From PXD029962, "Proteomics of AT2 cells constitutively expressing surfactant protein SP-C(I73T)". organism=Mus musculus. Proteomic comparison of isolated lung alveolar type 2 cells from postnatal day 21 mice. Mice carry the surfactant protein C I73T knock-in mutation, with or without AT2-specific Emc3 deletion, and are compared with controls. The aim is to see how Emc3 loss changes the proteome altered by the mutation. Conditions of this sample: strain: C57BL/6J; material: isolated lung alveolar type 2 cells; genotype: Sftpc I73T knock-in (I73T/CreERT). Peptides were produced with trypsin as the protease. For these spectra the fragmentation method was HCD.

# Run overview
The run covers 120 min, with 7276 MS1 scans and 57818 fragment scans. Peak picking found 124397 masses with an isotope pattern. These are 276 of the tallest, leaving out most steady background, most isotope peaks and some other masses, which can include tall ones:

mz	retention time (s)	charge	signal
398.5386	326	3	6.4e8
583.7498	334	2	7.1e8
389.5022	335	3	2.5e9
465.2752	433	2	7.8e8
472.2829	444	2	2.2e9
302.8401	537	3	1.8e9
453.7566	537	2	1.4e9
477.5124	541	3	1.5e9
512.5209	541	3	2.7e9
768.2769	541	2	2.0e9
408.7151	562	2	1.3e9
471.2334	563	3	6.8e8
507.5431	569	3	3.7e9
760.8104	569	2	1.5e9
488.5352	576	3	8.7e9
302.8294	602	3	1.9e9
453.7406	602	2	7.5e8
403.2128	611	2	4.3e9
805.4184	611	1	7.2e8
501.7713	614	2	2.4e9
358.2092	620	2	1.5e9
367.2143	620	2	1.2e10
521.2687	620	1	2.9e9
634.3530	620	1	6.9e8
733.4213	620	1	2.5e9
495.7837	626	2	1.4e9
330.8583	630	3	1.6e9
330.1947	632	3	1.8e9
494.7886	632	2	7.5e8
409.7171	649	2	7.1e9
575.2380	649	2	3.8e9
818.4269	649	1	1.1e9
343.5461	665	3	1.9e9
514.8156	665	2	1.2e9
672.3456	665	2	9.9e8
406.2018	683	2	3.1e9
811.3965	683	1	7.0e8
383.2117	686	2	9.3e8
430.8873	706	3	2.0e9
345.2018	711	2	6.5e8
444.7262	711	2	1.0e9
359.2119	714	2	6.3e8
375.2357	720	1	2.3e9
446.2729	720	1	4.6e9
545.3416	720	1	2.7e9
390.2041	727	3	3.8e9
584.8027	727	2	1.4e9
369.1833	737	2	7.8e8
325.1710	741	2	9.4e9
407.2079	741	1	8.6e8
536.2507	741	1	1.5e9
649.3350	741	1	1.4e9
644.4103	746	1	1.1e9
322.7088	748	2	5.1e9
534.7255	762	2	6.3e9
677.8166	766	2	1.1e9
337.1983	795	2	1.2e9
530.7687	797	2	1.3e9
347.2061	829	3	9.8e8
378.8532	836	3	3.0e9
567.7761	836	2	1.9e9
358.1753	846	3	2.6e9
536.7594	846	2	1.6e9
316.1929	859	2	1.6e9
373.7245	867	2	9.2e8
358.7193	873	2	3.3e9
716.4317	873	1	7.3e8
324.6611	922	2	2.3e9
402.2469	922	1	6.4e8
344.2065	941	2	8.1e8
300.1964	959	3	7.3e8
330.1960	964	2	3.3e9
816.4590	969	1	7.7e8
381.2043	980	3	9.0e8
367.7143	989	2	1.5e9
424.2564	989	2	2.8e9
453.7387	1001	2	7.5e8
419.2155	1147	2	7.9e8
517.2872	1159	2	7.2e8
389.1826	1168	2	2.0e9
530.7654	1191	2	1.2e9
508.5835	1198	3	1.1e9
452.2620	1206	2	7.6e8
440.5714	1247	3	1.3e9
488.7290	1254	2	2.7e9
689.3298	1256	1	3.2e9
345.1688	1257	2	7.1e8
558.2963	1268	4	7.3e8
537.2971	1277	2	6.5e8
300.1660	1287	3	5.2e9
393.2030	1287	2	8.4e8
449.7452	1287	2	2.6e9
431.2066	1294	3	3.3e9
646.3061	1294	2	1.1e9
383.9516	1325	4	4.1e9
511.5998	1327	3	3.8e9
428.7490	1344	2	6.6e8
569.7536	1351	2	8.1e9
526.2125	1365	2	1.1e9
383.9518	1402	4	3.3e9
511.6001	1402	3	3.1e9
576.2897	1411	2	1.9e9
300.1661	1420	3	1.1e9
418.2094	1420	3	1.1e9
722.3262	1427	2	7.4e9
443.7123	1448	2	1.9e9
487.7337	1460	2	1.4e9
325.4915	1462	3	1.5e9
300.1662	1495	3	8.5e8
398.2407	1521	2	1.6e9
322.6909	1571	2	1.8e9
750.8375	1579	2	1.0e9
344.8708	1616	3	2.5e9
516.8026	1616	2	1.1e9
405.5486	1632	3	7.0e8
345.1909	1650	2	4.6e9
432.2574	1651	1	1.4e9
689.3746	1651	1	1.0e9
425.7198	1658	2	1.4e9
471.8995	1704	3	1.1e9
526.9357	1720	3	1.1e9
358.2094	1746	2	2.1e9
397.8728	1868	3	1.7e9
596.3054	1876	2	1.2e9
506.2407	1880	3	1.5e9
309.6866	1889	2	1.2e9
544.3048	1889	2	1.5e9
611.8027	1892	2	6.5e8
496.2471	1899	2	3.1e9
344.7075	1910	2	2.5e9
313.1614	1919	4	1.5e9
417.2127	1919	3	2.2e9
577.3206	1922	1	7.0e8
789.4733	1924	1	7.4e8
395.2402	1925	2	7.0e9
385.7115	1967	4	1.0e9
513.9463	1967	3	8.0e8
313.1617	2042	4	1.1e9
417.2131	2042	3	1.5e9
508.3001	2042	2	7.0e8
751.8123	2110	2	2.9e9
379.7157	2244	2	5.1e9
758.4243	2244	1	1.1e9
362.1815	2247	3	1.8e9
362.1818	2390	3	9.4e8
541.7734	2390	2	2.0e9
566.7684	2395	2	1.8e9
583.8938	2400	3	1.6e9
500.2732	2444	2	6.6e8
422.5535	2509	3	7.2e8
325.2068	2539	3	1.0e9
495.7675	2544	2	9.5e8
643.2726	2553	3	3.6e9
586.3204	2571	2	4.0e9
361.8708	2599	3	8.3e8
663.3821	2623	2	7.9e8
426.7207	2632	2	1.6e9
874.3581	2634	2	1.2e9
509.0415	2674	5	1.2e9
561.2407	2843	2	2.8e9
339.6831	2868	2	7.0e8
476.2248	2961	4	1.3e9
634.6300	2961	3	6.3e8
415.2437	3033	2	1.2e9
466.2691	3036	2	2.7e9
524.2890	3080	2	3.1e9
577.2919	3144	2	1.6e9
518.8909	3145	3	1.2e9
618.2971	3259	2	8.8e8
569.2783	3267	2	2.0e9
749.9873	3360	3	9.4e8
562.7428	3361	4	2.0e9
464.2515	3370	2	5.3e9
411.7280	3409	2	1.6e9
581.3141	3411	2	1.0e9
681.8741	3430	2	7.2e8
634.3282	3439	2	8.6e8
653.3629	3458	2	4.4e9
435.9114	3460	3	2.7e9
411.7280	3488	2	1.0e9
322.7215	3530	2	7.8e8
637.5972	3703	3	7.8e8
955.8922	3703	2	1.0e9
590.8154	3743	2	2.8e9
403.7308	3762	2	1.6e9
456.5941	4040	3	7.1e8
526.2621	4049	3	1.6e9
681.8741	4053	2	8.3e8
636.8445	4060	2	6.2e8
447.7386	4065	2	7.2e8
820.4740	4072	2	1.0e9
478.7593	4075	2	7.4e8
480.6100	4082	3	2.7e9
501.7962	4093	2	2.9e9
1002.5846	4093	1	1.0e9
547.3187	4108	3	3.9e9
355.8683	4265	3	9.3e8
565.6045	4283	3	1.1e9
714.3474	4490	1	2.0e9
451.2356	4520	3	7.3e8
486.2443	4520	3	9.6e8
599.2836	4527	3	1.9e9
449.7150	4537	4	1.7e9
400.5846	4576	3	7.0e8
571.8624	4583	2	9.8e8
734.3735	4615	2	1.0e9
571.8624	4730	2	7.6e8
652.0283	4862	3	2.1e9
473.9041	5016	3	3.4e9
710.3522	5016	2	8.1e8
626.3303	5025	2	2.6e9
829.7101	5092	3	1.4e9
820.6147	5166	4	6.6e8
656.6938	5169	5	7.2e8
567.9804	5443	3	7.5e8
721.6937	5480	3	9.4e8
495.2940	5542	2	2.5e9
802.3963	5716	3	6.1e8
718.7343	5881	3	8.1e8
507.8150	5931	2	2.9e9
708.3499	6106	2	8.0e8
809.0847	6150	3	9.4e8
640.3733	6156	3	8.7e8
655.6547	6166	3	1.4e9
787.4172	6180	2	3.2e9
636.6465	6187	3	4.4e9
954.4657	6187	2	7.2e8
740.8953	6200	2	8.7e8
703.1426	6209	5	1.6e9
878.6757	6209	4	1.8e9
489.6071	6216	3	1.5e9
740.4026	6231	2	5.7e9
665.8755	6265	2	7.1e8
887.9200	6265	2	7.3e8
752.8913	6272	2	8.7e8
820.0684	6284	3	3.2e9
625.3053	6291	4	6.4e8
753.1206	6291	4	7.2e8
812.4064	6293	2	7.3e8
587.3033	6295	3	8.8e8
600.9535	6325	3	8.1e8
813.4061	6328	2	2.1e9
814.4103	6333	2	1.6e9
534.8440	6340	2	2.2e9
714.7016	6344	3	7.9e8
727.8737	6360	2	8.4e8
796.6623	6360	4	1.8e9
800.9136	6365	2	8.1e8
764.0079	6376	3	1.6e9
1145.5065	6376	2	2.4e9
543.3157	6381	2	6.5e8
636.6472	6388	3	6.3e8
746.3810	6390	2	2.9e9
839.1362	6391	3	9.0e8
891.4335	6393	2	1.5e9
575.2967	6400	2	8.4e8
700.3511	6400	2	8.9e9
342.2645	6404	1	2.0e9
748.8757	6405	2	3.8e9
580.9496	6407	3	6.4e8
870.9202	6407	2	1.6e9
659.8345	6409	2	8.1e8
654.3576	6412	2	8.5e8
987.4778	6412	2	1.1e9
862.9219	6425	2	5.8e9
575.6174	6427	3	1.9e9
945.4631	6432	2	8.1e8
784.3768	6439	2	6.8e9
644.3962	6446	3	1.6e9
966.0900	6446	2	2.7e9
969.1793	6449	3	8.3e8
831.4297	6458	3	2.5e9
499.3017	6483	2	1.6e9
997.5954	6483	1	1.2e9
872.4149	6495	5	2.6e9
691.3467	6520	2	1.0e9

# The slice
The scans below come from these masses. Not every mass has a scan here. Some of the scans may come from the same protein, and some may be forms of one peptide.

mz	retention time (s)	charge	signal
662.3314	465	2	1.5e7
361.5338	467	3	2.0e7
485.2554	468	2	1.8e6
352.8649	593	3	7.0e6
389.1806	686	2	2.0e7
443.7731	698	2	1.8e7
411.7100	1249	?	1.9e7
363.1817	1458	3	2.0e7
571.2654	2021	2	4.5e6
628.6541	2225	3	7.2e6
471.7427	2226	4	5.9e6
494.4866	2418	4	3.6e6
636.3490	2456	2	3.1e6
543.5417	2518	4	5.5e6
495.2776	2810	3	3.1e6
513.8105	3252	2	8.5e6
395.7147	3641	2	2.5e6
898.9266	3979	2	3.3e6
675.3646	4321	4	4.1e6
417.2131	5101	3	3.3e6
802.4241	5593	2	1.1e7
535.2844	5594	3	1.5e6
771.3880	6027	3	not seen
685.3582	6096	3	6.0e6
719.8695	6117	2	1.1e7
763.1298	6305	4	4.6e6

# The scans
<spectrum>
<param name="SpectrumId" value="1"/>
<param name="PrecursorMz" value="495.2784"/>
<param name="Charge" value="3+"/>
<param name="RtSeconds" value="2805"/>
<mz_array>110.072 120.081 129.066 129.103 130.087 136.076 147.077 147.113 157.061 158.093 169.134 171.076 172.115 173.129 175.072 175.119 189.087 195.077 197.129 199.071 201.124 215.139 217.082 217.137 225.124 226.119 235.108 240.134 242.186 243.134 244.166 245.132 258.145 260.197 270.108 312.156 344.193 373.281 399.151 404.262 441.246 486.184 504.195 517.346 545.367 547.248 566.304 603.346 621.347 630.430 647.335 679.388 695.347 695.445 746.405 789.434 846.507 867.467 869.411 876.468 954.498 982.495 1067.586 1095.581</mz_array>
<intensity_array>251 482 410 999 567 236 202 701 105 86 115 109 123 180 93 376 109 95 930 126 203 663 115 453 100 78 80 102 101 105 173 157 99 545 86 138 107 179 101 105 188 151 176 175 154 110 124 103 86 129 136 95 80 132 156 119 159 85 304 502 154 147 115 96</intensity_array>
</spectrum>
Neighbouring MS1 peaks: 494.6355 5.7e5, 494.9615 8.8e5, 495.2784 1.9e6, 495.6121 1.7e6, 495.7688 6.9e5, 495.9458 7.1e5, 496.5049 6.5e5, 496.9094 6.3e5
Fragment assignments: 147.11 (y1 +K) | 260.20 (y2 +L) | 373.28 (y3 +I) | 695.45 (y6 +PPQ) | 621.35 (y11(2+)) | 243.13 (b2 +EI) | 129.10 (y1-18) | 130.09 (y1-17) | 242.19 (y2-18) | 225.12 (b2-18) | 312.16 (b3-18) | 215.14 (a2)
Proposed peptide: EISSESRPPQILK 90%
Source protein: Protein O-mannosyl-transferase TMTC3 (Tmtc3, Q8BRH0)

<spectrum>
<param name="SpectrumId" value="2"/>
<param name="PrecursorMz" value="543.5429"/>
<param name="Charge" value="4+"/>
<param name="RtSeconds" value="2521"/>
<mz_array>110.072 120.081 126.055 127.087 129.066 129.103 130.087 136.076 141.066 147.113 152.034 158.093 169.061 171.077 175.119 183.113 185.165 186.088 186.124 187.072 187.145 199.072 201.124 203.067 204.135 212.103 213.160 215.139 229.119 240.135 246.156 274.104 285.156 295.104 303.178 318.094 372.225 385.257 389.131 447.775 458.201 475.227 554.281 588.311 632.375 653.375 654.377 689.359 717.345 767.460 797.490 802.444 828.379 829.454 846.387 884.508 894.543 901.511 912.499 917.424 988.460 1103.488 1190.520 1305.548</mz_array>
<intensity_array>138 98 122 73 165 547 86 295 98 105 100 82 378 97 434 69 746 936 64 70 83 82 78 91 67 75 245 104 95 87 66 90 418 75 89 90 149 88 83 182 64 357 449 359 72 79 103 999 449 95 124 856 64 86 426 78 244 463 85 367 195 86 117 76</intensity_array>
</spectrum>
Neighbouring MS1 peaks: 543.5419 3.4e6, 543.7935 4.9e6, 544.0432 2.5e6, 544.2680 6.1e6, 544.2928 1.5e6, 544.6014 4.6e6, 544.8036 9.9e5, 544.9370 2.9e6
Fragment assignments: 147.11 (y1 +K) | 204.14 (y2 +G) | 372.23 (y4 +PA) | 797.49 (y8) | 894.54 (y9 +P) | 447.78 (y9(2+)) | 129.10 (y1-18) | 130.09 (y1-17) | 186.12 (y2-18) | 912.50 (y18-17(2+)) | 199.07 (b2-18) | 136.08 (imm. Y)
Proposed peptide: ESNYTKPGGTLEPPVKTPAGK 90%
Source protein: Deaminated glutathione amidase (Nit1, Q8VDK1)

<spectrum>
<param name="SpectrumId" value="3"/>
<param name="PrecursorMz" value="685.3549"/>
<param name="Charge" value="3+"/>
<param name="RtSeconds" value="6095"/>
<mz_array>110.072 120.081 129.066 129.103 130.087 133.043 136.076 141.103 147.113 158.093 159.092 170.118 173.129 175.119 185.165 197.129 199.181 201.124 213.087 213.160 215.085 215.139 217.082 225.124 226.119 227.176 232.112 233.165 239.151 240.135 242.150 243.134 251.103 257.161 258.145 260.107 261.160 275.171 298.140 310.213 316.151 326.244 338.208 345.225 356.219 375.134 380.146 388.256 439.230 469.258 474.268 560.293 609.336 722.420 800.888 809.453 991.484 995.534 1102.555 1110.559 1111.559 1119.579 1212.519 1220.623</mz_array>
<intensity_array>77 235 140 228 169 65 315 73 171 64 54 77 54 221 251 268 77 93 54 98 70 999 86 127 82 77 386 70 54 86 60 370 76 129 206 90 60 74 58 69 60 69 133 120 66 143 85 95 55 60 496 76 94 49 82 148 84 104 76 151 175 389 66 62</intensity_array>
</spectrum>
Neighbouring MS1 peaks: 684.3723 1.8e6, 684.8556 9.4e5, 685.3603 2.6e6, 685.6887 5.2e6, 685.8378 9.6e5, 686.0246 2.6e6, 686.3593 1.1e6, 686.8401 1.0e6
Fragment assignments: 147.11 (y1 +K) | 275.17 (y2 +Q) | 388.26 (y3 +L) | 1119.58 (y9) | 560.29 (y9(2+)) | 1220.62 (y10 +T) | 243.13 (b2 +EI) | 356.22 (b3 +I) | 129.10 (y1-18) | 130.09 (y1-17) | 257.16 (y2-18) | 258.15 (y2-17) | 1102.56 (y9-17) | 225.12 (b2-18) | 338.21 (b3-18) | 215.14 (a2) | 298.14 (internal VTD-18) | 316.15 (internal VTD) | 326.24 (internal IIV) | 380.15 (internal TDY) | 136.08 (imm. Y)
Proposed peptide: EIIVTDYTPQNLQELQK + a sodium ion in place of a proton (+21.982 Da) (site open) 40%
Source protein: Indolethylamine N-methyltransferase (Inmt, P40936), if the peptide is right

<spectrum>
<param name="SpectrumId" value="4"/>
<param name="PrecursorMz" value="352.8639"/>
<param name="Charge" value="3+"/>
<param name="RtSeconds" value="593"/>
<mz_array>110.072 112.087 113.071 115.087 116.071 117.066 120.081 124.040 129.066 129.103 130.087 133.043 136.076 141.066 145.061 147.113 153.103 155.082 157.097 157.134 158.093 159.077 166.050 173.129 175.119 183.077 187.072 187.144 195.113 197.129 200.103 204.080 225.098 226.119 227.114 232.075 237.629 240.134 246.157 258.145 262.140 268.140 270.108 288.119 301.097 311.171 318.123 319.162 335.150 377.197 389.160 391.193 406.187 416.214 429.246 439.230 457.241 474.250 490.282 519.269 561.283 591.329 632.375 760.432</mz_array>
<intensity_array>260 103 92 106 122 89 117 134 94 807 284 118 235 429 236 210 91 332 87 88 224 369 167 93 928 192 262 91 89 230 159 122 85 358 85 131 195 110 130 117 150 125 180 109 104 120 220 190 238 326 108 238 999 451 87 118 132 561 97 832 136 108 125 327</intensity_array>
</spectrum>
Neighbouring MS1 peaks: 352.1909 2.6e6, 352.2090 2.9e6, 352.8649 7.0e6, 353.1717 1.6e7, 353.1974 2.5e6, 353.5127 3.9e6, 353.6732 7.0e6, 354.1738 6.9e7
Fragment assignments: 147.11 (y1 +K) | 262.14 (y2 +D) | 319.16 (y3 +G) | 416.21 (y4 +P) | 457.24 (b4) | 129.10 (y1-18) | 130.09 (y1-17) | 311.17 (b3-17) | 439.23 (b4-18) | 429.25 (a4)
Proposed peptide: KAQEIAPGDK 90%
Source protein: Peptidyl-prolyl cis-trans isomerase D (Ppid, Q9CR16)

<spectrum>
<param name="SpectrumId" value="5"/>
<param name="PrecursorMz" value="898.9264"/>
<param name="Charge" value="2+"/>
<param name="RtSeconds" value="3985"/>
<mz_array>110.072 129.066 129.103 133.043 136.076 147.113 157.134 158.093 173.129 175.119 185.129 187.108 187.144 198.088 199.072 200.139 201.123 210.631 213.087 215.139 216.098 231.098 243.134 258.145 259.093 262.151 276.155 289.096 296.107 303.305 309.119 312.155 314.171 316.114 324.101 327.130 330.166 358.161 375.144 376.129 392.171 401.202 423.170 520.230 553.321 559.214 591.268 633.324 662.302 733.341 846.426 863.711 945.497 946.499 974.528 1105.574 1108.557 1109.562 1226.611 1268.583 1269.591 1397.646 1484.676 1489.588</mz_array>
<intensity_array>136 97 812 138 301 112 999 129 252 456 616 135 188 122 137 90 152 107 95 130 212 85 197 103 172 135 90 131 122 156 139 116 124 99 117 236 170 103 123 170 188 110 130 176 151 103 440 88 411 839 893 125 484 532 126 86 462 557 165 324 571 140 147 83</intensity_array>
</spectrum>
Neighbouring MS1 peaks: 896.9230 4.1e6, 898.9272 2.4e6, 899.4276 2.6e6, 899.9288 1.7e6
Fragment assignments: 175.12 (y1 +R) | 392.17 (y3 +C[Carbamidomethyl]G) | 520.23 (y4 +Q) | 591.27 (y5 +A) | 662.30 (y6 +A) | 733.34 (y7 +A) | 846.43 (y8 +I) | 945.50 (y9 +V) | 1108.56 (y10 +Y) | 1268.58 (y11 +C[Carbamidomethyl]) | 185.13 (b2 +AI) | 314.17 (b3 +E) | 401.20 (b4 +S) | 158.09 (y1-17) | 375.14 (y3-17) | 157.13 (a2) | 198.09 (internal SQ-18) | 215.14 (internal IE-28) | 216.10 (internal SQ) | 243.13 (internal IE) | 289.10 (internal QC[Carbamidomethyl]) | 296.11 (internal C[Carbamidomethyl]Y-28) | 312.16 (internal IES-18) | 324.10 (internal C[Carbamidomethyl]Y) | 330.17 (internal IES) | 376.13 (internal SQC[Carbamidomethyl]) | 423.17 (internal C[Carbamidomethyl]YV) | 133.04 (imm. C(cam)) | 136.08 (imm. Y) | 946.50 (y9 M+1) | 1109.56 (y10 M+1)
Proposed peptide: AIESQC[Carbamidomethyl]YVIAAAQC[Carbamidomethyl]GR 99%
Source protein: Deaminated glutathione amidase (Nit1, Q8VDK1)

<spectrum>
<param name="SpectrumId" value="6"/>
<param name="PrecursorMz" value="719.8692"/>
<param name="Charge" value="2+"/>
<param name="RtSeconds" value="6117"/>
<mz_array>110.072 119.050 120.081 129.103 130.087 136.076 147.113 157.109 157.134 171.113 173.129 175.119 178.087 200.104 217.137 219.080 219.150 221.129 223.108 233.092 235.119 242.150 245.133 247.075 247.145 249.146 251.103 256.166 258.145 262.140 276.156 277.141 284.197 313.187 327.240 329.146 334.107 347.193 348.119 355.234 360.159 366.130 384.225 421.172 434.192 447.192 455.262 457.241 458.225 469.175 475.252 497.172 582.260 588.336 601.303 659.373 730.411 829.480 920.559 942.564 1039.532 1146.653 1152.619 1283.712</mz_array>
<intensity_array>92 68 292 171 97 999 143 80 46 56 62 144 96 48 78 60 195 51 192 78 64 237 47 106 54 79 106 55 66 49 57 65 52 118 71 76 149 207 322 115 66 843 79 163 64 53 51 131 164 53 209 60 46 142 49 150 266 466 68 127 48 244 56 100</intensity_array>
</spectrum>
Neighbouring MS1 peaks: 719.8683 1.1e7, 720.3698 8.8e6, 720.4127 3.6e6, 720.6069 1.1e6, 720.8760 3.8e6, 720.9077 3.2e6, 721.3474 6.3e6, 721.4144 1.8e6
Fragment assignments: 147.11 (y1 +K) | 276.16 (y2 +E) | 347.19 (y3 +A) | 475.25 (y4 +Q) | 588.34 (y5 +I) | 659.37 (y6 +A) | 730.41 (y7 +A) | 829.48 (y8 +V) | 942.56 (y9 +I) | 251.10 (b2 +YS) | 366.13 (b3 +D) | 497.17 (b4 +M) | 129.10 (y1-18) | 130.09 (y1-17) | 258.15 (y2-18) | 457.24 (y4-18) | 458.23 (y4-17) | 233.09 (b2-18) | 348.12 (b3-18) | 223.11 (a2) | 469.18 (a4) | 171.11 (internal VA) | 200.10 (internal QA) | 217.14 (internal MI-28) | 219.08 (internal DM-28) | 242.15 (internal IQ) | 245.13 (internal MI) | 247.08 (internal DM) | 256.17 (internal AAI) | 284.20 (internal IVA) | 313.19 (internal AIQ) | 329.15 (internal QAE) | 334.11 (internal SDM) | 355.23 (internal IVAA) | 360.16 (internal DMI) | 384.23 (internal AAIQ) | 447.19 (internal SDMI) | 136.08 (imm. Y)
Proposed peptide: YSDMIVAAIQAEK 99%
Source protein: Histone H1.0 (H1-0, P10922)

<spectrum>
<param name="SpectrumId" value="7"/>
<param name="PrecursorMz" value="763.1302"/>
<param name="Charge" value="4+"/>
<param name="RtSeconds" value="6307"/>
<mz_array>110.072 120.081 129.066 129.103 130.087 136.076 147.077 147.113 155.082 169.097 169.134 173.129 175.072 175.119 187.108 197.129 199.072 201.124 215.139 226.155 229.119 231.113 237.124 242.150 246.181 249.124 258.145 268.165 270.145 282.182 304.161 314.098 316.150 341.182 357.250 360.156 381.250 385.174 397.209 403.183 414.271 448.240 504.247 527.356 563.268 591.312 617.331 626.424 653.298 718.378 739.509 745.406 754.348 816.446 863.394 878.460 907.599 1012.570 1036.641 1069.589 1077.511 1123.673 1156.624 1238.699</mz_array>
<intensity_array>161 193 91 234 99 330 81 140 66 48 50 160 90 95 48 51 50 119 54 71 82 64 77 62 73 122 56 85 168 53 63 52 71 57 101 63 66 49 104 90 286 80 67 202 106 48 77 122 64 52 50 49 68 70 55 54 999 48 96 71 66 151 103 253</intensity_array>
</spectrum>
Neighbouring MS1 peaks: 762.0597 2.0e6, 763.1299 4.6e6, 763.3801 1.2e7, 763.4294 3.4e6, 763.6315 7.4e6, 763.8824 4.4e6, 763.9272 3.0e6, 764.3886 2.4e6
Fragment assignments: 147.11 (y1 +K) | 246.18 (y2 +V) | 745.41 (y6) | 816.45 (y7 +A) | 1012.57 (y9 +PV) | 1069.59 (y10 +G) | 1156.62 (y11 +S) | 129.10 (y1-18) | 130.09 (y1-17) | 360.16 (b3-18) | 863.39 (b7-18) | 249.12 (a2) | 268.17 (internal PVA) | 341.18 (internal PKD) | 397.21 (internal PVAE) | 504.25 (internal PKDY) | 617.33 (internal PKDYL) | 718.38 (internal PKDYLT) | 110.07 (imm. H) | 120.08 (imm. F) | 136.08 (imm. Y)
Proposed peptide: EFTPKDYLTTYYSFHSGPVAEQEIVK 90%
Source protein: Indolethylamine N-methyltransferase (Inmt, P40936)

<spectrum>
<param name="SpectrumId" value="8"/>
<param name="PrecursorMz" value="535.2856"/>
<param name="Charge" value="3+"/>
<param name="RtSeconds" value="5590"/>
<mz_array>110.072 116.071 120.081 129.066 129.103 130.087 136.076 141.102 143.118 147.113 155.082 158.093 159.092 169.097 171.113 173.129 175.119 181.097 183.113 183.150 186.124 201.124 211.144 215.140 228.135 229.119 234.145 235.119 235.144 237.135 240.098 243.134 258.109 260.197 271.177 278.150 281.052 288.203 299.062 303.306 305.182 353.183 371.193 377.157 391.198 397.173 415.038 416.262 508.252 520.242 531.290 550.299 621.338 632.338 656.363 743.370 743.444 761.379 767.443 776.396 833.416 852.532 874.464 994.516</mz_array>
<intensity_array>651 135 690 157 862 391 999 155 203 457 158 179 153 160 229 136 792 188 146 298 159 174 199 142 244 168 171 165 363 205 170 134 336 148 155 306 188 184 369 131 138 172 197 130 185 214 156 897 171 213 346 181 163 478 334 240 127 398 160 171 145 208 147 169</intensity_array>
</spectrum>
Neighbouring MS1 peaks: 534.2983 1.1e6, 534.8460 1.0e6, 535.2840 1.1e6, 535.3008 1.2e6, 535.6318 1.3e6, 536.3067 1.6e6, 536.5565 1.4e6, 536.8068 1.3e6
Fragment assignments: 175.12 (y1 +R) | 288.20 (y2 +L) | 416.26 (y4 +GA) | 531.29 (y5 +D) | 632.34 (y6 +T) | 761.38 (y7 +E) | 874.46 (y8 +L) | 391.20 (b3 +YVQ) | 520.24 (b4 +E) | 158.09 (y1-17) | 271.18 (y2-17) | 743.37 (y7-18) | 235.14 (a2) | 353.18 (internal QEL-18) | 371.19 (internal QEL) | 136.08 (imm. Y)
Proposed peptide: YVQELPLETDGALR 99%
Source protein: von Willebrand factor A domain-containing protein 5A (Vwa5a, Q99KC8)

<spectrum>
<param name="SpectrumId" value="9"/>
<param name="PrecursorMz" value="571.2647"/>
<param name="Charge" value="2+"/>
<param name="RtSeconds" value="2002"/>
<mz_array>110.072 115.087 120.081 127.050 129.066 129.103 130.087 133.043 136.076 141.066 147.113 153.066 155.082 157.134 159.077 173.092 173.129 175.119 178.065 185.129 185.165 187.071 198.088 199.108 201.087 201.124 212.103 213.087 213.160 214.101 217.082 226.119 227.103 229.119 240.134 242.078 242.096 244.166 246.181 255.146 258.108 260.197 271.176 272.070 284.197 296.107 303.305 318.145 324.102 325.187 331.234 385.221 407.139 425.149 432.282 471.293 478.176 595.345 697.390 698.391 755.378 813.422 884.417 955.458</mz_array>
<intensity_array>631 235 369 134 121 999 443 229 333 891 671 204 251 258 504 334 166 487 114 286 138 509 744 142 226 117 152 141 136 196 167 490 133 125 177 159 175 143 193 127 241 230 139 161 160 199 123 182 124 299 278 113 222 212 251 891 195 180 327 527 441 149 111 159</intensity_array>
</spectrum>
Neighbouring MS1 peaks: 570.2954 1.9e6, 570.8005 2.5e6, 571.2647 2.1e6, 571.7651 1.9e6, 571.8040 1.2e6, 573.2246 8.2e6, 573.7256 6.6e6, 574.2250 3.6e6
Fragment assignments: 147.11 (y1 +K) | 260.20 (y2 +L) | 331.23 (y3 +A) | 432.28 (y4 +T) | 595.35 (y5 +Y) | 755.38 (y6 +C[Carbamidomethyl]) | 884.42 (y7 +E) | 955.46 (y8 +A) | 187.07 (b2 +AD) | 258.11 (b3 +A) | 129.10 (y1-18) | 130.09 (y1-17) | 159.08 (a2) | 407.14 (internal C[Carbamidomethyl]YT-18) | 425.15 (internal C[Carbamidomethyl]YT) | 133.04 (imm. C(cam)) | 136.08 (imm. Y)
Proposed peptide: ADAEC[Carbamidomethyl]YTALK 99%
Source protein: Erlin-2 (Erlin2, Q8BFZ9)

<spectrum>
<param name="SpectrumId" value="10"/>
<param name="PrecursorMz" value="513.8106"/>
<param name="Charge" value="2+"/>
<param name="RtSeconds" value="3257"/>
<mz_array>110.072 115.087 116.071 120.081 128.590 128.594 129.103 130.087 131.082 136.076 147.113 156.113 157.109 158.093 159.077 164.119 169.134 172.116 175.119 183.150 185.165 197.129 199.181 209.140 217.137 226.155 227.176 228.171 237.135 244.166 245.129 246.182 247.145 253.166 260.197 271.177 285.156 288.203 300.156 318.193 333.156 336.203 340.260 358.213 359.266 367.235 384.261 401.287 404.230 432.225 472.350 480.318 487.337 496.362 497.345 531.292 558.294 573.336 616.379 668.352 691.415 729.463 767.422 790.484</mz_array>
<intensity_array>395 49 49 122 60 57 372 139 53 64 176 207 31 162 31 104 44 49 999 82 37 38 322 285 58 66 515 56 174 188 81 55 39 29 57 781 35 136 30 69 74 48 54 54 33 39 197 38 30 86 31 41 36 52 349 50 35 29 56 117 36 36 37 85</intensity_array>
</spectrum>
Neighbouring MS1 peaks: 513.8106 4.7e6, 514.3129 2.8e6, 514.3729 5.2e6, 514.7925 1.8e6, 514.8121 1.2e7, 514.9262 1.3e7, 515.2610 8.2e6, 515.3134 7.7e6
Fragment assignments: 147.11 (y1 +K) | 260.20 (y2 +I) | 359.27 (y3 +V) | 244.17 (y4(2+) +Q) | 691.42 (y6 +FG) | 790.48 (y7 +V) | 237.14 (b2 +HV) | 336.20 (b3 +V) | 668.35 (b6 +FGQ) | 767.42 (b7 +V) | 129.10 (y1-18) | 130.09 (y1-17) | 318.19 (b3-18) | 209.14 (a2) | 285.16 (internal GQV) | 333.16 (internal FGQ) | 432.23 (internal VFGQ) | 110.07 (imm. H) | 120.08 (imm. F)
Proposed peptide: HVVFGQVIK 99%
Source protein: Peptidyl-prolyl cis-trans isomerase D (Ppid, Q9CR16)

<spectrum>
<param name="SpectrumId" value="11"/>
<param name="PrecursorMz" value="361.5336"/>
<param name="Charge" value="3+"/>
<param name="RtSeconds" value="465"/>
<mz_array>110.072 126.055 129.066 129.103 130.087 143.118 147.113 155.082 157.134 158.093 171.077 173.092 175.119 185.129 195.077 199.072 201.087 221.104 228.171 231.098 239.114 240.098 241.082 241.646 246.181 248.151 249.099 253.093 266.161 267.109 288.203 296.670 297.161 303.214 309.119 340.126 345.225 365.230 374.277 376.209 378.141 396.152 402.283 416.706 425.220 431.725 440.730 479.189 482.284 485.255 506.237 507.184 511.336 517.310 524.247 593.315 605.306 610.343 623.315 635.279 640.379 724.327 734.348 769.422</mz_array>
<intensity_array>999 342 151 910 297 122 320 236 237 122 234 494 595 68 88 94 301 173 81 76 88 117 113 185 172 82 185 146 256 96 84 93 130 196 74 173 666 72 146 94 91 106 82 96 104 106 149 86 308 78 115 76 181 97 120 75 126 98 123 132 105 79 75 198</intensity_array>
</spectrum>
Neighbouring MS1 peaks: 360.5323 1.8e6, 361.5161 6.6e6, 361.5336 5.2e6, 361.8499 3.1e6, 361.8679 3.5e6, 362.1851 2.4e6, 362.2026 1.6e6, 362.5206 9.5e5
Fragment assignments: 147.11 (y1 +K) | 246.18 (y2 +V) | 374.28 (y3 +K) | 511.34 (y4 +H) | 640.38 (y5 +E) | 769.42 (y6 +E) | 485.26 (y8(2+) +AE) | 185.13 (b2 +LA) | 129.10 (y1-18) | 130.09 (y1-17) | 228.17 (y2-18) | 376.21 (y6-18(2+)) | 440.73 (y7-18(2+)) | 157.13 (a2) | 365.23 (internal HKV) | 378.14 (internal EEH-18) | 396.15 (internal EEH) | 524.25 (internal EEHK) | 110.07 (imm. H)
Proposed peptide: LAEEEHKVK 99%
Source protein: Peptidyl-prolyl cis-trans isomerase FKBP4 (Fkbp4, P30416)

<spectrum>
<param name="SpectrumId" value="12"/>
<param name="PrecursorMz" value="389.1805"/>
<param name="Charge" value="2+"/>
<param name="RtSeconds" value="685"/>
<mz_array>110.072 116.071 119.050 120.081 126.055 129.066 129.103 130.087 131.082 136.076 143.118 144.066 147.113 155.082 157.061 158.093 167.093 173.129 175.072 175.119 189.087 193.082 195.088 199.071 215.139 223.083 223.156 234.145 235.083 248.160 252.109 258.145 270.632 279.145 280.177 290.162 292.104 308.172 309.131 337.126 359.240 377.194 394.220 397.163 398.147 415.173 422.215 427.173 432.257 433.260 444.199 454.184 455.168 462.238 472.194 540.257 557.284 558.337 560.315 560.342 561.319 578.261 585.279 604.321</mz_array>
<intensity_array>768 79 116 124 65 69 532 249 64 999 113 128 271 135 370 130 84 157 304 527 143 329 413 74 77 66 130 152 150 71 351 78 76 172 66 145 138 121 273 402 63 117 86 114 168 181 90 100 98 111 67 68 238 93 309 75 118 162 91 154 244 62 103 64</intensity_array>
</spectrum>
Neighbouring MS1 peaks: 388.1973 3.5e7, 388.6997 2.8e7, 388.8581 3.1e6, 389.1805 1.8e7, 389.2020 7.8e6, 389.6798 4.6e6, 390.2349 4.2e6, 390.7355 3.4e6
Fragment assignments: no assignments
Proposed peptide: unknown

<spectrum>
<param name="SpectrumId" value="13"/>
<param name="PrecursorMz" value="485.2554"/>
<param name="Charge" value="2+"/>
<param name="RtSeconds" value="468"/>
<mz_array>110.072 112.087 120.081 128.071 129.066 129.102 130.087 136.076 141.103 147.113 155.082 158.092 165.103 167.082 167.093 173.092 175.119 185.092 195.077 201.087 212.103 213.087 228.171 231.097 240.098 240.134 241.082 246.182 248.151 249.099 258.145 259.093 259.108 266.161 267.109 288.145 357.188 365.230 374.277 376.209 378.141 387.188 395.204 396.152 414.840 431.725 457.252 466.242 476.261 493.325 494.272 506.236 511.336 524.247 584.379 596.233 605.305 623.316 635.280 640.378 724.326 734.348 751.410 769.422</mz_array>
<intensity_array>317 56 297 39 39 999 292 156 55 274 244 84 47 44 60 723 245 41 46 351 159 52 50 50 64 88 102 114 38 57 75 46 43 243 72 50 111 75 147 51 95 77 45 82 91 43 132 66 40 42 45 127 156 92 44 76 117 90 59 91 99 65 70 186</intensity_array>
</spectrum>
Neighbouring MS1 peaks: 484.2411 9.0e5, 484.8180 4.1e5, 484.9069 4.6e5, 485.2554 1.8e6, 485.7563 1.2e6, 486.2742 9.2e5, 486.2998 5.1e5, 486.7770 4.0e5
Compared with scan 11, the neutral mass is about 113.08 Da lighter. Recurring here: scan 11's y1, y2, y3, y4, y5 and y6.
Fragment assignments: 147.11 (y1 +K) | 246.18 (y2 +V) | 374.28 (y3 +K) | 511.34 (y4 +H) | 640.38 (y5 +E) | 769.42 (y6 +E) | 201.09 (b2 +AE) | 596.23 (b5 +EEH) | 724.33 (b6 +K) | 129.10 (y1-18) | 130.09 (y1-17) | 228.17 (y2-18) | 493.33 (y4-18) | 751.41 (y6-18) | 376.21 (y6-18(2+)) | 173.09 (a2) | 365.23 (internal HKV) | 378.14 (internal EEH-18) | 395.20 (internal EHK) | 396.15 (internal EEH) | 494.27 (internal EHKV) | 524.25 (internal EEHK) | 110.07 (imm. H)
Proposed peptide: AEEEHKVK 99%
Source protein: Peptidyl-prolyl cis-trans isomerase FKBP4 (Fkbp4, P30416)

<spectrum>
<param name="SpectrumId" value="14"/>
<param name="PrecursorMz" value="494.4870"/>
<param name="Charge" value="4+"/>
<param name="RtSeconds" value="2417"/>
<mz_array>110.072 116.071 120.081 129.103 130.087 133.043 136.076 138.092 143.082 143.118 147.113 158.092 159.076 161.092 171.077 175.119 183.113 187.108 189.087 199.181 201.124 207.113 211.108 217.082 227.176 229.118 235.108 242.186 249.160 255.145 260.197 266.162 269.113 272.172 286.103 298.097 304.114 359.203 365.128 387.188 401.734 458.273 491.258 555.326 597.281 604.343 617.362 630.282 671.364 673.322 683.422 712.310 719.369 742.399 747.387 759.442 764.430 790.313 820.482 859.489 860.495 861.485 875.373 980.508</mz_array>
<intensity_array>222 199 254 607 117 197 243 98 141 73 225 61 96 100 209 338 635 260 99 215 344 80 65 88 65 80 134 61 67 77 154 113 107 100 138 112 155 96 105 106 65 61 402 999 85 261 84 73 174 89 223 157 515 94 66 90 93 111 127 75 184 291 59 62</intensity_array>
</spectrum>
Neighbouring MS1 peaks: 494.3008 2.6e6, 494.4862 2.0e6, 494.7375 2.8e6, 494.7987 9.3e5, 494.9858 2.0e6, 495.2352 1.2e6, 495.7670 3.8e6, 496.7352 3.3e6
Fragment assignments: 175.12 (y1 +R) | 272.17 (y2 +P) | 359.20 (y3 +S) | 458.27 (y4 +V) | 555.33 (y5 +P) | 683.42 (y6 +K) | 820.48 (y7 +H) | 980.51 (y8 +C[Carbamidomethyl]) | 229.12 (b2 +EV) | 158.09 (y1-17) | 255.15 (y2-17) | 401.73 (y7-18(2+)) | 211.11 (b2-18) | 201.12 (a2) | 286.10 (internal STD-18) | 304.11 (internal STD) | 365.13 (internal C[Carbamidomethyl]GF) | 110.07 (imm. H) | 120.08 (imm. F) | 133.04 (imm. C(cam))
Proposed peptide: EVSTDVC[Carbamidomethyl]GFC[Carbamidomethyl]HKPVSPR 99%
Source protein: Filamin-binding LIM protein 1 (Fblim1, Q71FD7)

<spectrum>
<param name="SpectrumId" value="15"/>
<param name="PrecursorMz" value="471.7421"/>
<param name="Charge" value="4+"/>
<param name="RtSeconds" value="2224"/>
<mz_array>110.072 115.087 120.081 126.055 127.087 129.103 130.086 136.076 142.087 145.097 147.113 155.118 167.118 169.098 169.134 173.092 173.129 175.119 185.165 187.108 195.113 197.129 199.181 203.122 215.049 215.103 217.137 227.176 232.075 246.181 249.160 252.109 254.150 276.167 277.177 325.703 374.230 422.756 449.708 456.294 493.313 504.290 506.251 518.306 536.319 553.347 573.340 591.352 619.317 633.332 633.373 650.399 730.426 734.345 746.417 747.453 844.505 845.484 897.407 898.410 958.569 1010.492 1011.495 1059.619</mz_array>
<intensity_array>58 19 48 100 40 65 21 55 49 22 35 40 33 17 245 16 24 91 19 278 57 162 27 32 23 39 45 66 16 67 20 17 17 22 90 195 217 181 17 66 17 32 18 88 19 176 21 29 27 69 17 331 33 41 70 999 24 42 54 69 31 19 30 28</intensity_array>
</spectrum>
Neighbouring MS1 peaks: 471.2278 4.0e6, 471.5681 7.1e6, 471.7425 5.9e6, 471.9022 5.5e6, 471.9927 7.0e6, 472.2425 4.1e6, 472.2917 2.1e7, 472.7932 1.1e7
Fragment assignments: 175.12 (y1 +R) | 518.31 (y4 +SQK) | 633.33 (y5 +D) | 746.42 (y6 +L) | 845.48 (y7 +V) | 958.57 (y8 +L) | 1059.62 (y9 +T) | 215.10 (b2 +DV) | 187.11 (a2) | 110.07 (imm. H)
Proposed peptide: DVAC[Carbamidomethyl]GANHTLVLDSQKR 99%
Source protein: Protein RCC2 (Rcc2, Q8BK67)
Another precursor seems to contribute: ATVMLYDDSNKR (3+, m/z 471.57): 173.09 (b2) | 504.29 (y4) | 619.32 (y5) | 734.35 (y6) | 897.41 (y7) | 1010.49 (y8)

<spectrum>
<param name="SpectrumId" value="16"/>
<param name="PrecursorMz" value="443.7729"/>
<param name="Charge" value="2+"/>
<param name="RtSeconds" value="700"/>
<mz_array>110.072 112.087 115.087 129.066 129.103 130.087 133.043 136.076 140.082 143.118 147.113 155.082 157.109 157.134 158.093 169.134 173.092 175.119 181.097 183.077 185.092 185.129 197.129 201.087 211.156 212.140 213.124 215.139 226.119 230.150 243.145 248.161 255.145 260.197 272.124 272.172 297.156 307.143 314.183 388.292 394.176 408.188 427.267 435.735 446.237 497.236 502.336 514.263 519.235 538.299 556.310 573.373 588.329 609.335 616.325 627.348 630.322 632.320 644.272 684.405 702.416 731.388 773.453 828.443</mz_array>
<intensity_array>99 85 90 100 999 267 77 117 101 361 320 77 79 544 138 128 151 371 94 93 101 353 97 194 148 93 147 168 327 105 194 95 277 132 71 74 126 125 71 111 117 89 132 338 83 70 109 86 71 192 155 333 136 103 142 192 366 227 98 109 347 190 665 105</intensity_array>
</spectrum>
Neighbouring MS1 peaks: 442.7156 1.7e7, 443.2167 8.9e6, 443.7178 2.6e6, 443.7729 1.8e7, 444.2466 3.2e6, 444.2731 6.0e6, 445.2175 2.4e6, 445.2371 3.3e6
Fragment assignments: 147.11 (y1 +K) | 260.20 (y2 +L) | 388.29 (y3 +K) | 502.34 (y4 +N) | 573.37 (y5 +A) | 702.42 (y6 +E) | 773.45 (y7 +A) | 185.13 (b2 +IA) | 627.35 (b6) | 129.10 (y1-18) | 130.09 (y1-17) | 684.41 (y6-18) | 609.34 (b6-18) | 157.13 (a2) | 272.12 (internal AEA) | 314.18 (internal ANK) | 427.27 (internal ANKL)
Proposed peptide: IAEANKLK 99%
Source protein: Erlin-2 (Erlin2, Q8BFZ9)

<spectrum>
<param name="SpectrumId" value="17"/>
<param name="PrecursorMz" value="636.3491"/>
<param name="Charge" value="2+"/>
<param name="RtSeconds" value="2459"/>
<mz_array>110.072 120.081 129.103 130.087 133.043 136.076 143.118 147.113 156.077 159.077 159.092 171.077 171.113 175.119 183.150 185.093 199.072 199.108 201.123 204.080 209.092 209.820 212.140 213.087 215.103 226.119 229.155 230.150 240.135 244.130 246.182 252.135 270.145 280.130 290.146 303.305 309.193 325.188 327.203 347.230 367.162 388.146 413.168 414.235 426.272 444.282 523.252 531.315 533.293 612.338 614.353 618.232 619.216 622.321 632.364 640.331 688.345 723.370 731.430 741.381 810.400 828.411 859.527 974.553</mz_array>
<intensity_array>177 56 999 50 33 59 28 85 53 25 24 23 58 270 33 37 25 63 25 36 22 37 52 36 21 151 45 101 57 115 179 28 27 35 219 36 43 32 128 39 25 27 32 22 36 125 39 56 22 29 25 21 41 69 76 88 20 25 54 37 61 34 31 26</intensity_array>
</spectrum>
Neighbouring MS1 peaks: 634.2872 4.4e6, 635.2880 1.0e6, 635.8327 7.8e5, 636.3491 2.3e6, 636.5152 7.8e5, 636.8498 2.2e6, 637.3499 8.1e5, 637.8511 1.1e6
Fragment assignments: 246.18 (y2 +KV) | 347.23 (y3 +T) | 444.28 (y4 +P) | 531.32 (y5 +S) | 632.36 (y6 +T) | 731.43 (y7 +V) | 859.53 (y8 +K) | 974.55 (y9 +D) | 199.07 (b2 +[Gln->pyro-Glu]-QS) | 413.17 (b4 +VD) | 640.33 (b6 +KV) | 741.38 (b7 +T) | 828.41 (b8 +S) | 229.16 (y2-17) | 426.27 (y4-18) | 614.35 (y6-18) | 280.13 (b3-18) | 523.25 (b5-18) | 622.32 (b6-18) | 723.37 (b7-18) | 810.40 (b8-18) | 171.08 (a2) | 270.15 (a3) | 612.34 (a6) | 309.19 (internal PTK-18) | 327.20 (internal PTK) | 414.24 (internal SPTK)
Proposed peptide: [Gln->pyro-Glu]-QSVDKVTSPTKV 99%
Source protein: Caldesmon 1 (Cald1, E9QA15)

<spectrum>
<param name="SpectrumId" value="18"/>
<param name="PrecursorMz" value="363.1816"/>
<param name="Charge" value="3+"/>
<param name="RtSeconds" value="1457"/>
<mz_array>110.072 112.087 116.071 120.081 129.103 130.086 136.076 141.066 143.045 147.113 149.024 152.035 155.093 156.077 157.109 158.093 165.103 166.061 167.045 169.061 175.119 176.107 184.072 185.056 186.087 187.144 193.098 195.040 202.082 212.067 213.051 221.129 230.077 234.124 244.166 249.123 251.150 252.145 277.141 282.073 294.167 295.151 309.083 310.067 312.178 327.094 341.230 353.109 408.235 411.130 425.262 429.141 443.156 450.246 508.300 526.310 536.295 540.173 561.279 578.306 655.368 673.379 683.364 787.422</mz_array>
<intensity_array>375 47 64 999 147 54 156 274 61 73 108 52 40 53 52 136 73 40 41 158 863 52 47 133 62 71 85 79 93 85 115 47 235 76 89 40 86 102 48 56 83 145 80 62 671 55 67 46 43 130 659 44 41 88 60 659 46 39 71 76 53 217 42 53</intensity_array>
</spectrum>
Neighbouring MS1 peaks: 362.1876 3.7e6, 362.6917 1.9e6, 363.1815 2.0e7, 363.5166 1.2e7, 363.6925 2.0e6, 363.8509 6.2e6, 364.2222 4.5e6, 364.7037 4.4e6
Fragment assignments: 175.12 (y1 +R) | 312.18 (y2 +H) | 425.26 (y3 +I) | 526.31 (y4 +T) | 673.38 (y5 +F) | 787.42 (y6 +N) | 186.09 (b2 +AN) | 157.11 (y1-18) | 294.17 (y2-18) | 295.15 (y2-17) | 408.24 (y3-17) | 508.30 (y4-18) | 655.37 (y5-18) | 169.06 (b2-17) | 158.09 (a2) | 202.08 (internal ND-28) | 221.13 (internal FT-28) | 230.08 (internal ND) | 249.12 (internal FT) | 251.15 (internal IH) | 110.07 (imm. H) | 112.09 (imm. R-17) | 120.08 (imm. F)
Proposed peptide: ANDNFTIHR 99%
Source protein: von Willebrand factor A domain-containing protein 5A (Vwa5a, Q99KC8)

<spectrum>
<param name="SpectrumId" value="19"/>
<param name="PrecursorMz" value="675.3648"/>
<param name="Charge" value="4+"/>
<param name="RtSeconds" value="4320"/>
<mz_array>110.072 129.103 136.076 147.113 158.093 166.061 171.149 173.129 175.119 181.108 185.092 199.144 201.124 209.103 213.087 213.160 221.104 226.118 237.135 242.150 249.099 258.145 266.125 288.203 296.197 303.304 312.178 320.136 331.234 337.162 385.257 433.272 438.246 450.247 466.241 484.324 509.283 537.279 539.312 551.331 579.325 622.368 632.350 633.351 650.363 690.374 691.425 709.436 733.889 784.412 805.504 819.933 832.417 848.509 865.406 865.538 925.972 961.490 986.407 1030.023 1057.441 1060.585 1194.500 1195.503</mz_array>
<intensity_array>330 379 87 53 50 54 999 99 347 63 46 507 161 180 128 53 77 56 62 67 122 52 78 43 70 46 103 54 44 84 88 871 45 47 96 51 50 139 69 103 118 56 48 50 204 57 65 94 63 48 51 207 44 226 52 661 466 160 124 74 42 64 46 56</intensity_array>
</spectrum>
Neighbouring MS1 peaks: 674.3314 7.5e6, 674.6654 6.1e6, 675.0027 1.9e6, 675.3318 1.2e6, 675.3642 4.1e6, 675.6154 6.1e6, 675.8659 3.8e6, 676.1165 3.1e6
Fragment assignments: 175.12 (y1 +R) | 288.20 (y2 +L) | 385.26 (y3 +P) | 484.32 (y4 +V) | 865.54 (y7 +PQR) | 433.27 (y7(2+)) | 539.31 (y9(2+) +PD) | 633.35 (y11(2+) +ST) | 690.37 (y12(2+) +N) | 733.89 (y13(2+) +S) | 784.41 (y14(2+) +T) | 819.93 (y15(2+) +A) | 925.97 (y17(2+) +PD) | 961.49 (y18(2+) +A) | 199.14 (b2 +VV) | 1060.59 (b10) | 158.09 (y1-17) | 171.15 (a2) | 173.13 (internal LS-28) | 181.11 (internal HA-28) | 185.09 (internal PD-28) | 201.12 (internal LS) | 209.10 (internal HA) | 213.09 (internal PD) | 213.16 (internal VL) | 226.12 (internal PQ) | 242.15 (internal LQ) | 266.13 (internal QH) | 337.16 (internal QHA) | 450.25 (internal LQHA) | 466.24 (internal SLQH) | 691.43 (internal PQRVPL) | 110.07 (imm. H)
Proposed peptide: VVLSLQHAPDATSNSTPDPQRVPLR 99%
Source protein: Nuclear pore complex protein Nup98-Nup96 (Nup98, Q6PFD9)

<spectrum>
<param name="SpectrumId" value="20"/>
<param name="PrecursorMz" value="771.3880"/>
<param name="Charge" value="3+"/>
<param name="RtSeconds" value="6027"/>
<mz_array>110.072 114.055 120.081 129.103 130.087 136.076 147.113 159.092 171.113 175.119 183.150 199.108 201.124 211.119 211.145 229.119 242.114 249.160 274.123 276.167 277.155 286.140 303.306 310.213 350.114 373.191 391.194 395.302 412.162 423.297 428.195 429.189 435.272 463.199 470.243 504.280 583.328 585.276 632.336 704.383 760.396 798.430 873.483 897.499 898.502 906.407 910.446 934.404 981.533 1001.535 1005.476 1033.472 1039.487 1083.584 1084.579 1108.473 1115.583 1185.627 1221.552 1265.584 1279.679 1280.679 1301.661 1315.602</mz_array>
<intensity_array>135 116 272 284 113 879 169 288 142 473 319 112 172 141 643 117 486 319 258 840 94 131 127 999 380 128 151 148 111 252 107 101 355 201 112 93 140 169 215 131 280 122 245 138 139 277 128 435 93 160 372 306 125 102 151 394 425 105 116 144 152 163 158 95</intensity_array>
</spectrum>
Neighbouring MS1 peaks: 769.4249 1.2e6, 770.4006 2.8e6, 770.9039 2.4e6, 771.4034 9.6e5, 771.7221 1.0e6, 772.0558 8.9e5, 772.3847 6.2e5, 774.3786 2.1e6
Fragment assignments: 147.11 (y1 +K) | 704.38 (y6) | 1279.68 (y11) | 585.28 (b5) | 934.40 (b8 +EGY) | 1033.47 (b9 +V) | 129.10 (y1-18) | 130.09 (y1-17) | 1315.60 (b12-17) | 906.41 (a8) | 1005.48 (a9) | 136.08 (imm. Y) | 1280.68 (y11 M+1)
Proposed peptide: RQNGEEGYVPTTYIDVTLEK 90%
Source protein: Formin-binding protein 1-like (Fnbp1l, Q8K012)

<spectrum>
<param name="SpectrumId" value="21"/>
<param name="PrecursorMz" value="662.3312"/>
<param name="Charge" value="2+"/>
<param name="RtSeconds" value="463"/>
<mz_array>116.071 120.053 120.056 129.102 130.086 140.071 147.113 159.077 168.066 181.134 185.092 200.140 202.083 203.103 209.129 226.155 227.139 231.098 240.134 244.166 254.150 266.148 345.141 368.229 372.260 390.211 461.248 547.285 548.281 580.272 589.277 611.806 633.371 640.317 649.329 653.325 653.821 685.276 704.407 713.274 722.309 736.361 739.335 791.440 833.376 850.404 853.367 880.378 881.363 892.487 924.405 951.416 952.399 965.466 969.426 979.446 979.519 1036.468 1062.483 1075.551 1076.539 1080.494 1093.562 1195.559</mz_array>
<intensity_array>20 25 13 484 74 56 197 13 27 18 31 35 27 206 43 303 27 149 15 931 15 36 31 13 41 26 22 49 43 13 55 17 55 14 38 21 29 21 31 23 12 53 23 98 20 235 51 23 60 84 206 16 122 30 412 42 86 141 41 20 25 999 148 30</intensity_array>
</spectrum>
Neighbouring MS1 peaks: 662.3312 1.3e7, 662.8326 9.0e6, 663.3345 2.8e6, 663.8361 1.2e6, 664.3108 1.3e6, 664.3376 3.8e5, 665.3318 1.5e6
Fragment assignments: no assignments
Proposed peptide: not identified

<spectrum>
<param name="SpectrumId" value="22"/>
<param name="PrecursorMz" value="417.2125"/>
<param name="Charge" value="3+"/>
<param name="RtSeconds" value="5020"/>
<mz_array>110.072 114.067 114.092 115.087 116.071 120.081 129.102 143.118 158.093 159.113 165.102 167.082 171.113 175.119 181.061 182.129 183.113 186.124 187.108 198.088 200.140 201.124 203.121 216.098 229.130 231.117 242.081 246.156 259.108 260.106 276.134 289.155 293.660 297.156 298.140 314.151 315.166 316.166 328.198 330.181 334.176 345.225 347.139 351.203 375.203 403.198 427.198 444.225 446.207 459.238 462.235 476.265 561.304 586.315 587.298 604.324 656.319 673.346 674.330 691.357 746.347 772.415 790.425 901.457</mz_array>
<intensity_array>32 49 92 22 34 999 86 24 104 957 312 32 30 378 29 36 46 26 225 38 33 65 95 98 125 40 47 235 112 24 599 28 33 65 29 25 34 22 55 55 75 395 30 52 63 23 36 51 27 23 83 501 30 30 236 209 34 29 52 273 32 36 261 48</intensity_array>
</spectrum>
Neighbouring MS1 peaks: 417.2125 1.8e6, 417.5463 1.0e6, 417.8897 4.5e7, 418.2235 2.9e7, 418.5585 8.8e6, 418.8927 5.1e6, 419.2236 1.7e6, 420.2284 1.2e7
Fragment assignments: no assignments
Proposed peptide: unknown

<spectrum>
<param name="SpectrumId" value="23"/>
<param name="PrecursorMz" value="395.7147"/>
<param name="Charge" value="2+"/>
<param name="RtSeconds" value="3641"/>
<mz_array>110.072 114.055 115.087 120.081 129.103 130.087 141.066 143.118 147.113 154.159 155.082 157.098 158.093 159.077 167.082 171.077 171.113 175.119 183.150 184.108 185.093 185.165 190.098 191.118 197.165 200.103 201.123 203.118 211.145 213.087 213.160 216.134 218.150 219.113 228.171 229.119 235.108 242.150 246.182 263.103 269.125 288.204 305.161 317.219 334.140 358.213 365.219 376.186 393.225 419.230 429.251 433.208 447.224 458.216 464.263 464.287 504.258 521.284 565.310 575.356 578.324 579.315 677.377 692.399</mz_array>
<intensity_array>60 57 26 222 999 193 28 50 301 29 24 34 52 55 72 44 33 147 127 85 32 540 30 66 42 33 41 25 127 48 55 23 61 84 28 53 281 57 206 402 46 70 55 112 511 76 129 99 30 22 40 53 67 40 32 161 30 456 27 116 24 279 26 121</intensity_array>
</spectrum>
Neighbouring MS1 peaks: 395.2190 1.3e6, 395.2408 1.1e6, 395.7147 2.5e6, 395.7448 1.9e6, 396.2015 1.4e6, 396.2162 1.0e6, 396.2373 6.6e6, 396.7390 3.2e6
Fragment assignments: 175.12 (y1 +R) | 393.23 (y3 +AF) | 464.26 (y4 +A) | 521.28 (y5 +G) | 677.38 (y7 +GV) | 114.06 (b1 +[Acetyl]-A) | 171.08 (b2 +G) | 158.09 (y1-17) | 305.16 (y2-17) | 504.26 (y5-17) | 242.15 (a3) | 120.08 (imm. F)
Proposed peptide: [Acetyl]-AGVGAAFR 99%
Source protein: Transmembrane protein 256 (Tmem256, Q5F285)

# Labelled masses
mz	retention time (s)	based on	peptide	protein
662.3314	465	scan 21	unknown	-
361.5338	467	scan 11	LAEEEHKVK	Fkbp4
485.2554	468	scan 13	AEEEHKVK	Fkbp4
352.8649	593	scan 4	KAQEIAPGDK	Ppid
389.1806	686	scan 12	unknown	-
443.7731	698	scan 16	IAEANKLK	Erlin2
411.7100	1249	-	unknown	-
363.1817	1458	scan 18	ANDNFTIHR	Vwa5a
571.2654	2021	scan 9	ADAEC[Carbamidomethyl]YTALK	Erlin2
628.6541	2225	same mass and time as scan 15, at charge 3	DVAC[Carbamidomethyl]GANHTLVLDSQKR	Rcc2
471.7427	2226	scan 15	DVAC[Carbamidomethyl]GANHTLVLDSQKR	Rcc2
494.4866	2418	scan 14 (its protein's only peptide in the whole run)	EVSTDVC[Carbamidomethyl]GFC[Carbamidomethyl]HKPVSPR	Fblim1 (rests on one peptide)
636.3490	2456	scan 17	[Gln->pyro-Glu]-QSVDKVTSPTKV	Cald1
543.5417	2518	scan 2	ESNYTKPGGTLEPPVKTPAGK	Nit1
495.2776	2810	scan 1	EISSESRPPQILK	Tmtc3
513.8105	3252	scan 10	HVVFGQVIK	Ppid
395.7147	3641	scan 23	[Acetyl]-AGVGAAFR	Tmem256
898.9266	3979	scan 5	AIESQC[Carbamidomethyl]YVIAAAQC[Carbamidomethyl]GR	Nit1
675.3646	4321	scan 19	VVLSLQHAPDATSNSTPDPQRVPLR	Nup98
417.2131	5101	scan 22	unknown	-
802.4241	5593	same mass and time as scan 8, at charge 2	YVQELPLETDGALR	Vwa5a
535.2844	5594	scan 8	YVQELPLETDGALR	Vwa5a
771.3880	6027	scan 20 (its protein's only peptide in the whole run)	RQNGEEGYVPTTYIDVTLEK	Fnbp1l (rests on one peptide)
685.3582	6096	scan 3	EIIVTDYTPQNLQELQK + a sodium ion in place of a proton (+21.982 Da) (site open) (only a guess)	Inmt, if the peptide is right
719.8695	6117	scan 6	YSDMIVAAIQAEK	H1-0
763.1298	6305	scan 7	EFTPKDYLTTYYSFHSGPVAEQEIVK	Inmt

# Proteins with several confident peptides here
- Scans 2 and 5: 2 peptides of Deaminated glutathione amidase (Nit1, Q8VDK1). These scans cover residues 173-193 and 242-257 of its 323 residues.
- Scans 4 and 10: 2 peptides of Peptidyl-prolyl cis-trans isomerase D (Ppid, Q9CR16). These scans cover residues 146-154 and 332-341 of its 370 residues.
- Scans 8 and 18: 2 peptides of von Willebrand factor A domain-containing protein 5A (Vwa5a, Q99KC8). These scans cover residues 129-142 and 539-547 of its 793 residues.
- Scans 9 and 16: 2 peptides of Erlin-2 (Erlin2, Q8BFZ9). These scans cover residues 258-275 of its 340 residues.
- Scans 11 and 13: 2 peptides of Peptidyl-prolyl cis-trans isomerase FKBP4 (Fkbp4, P30416). These scans cover residues 418-426 of its 458 residues.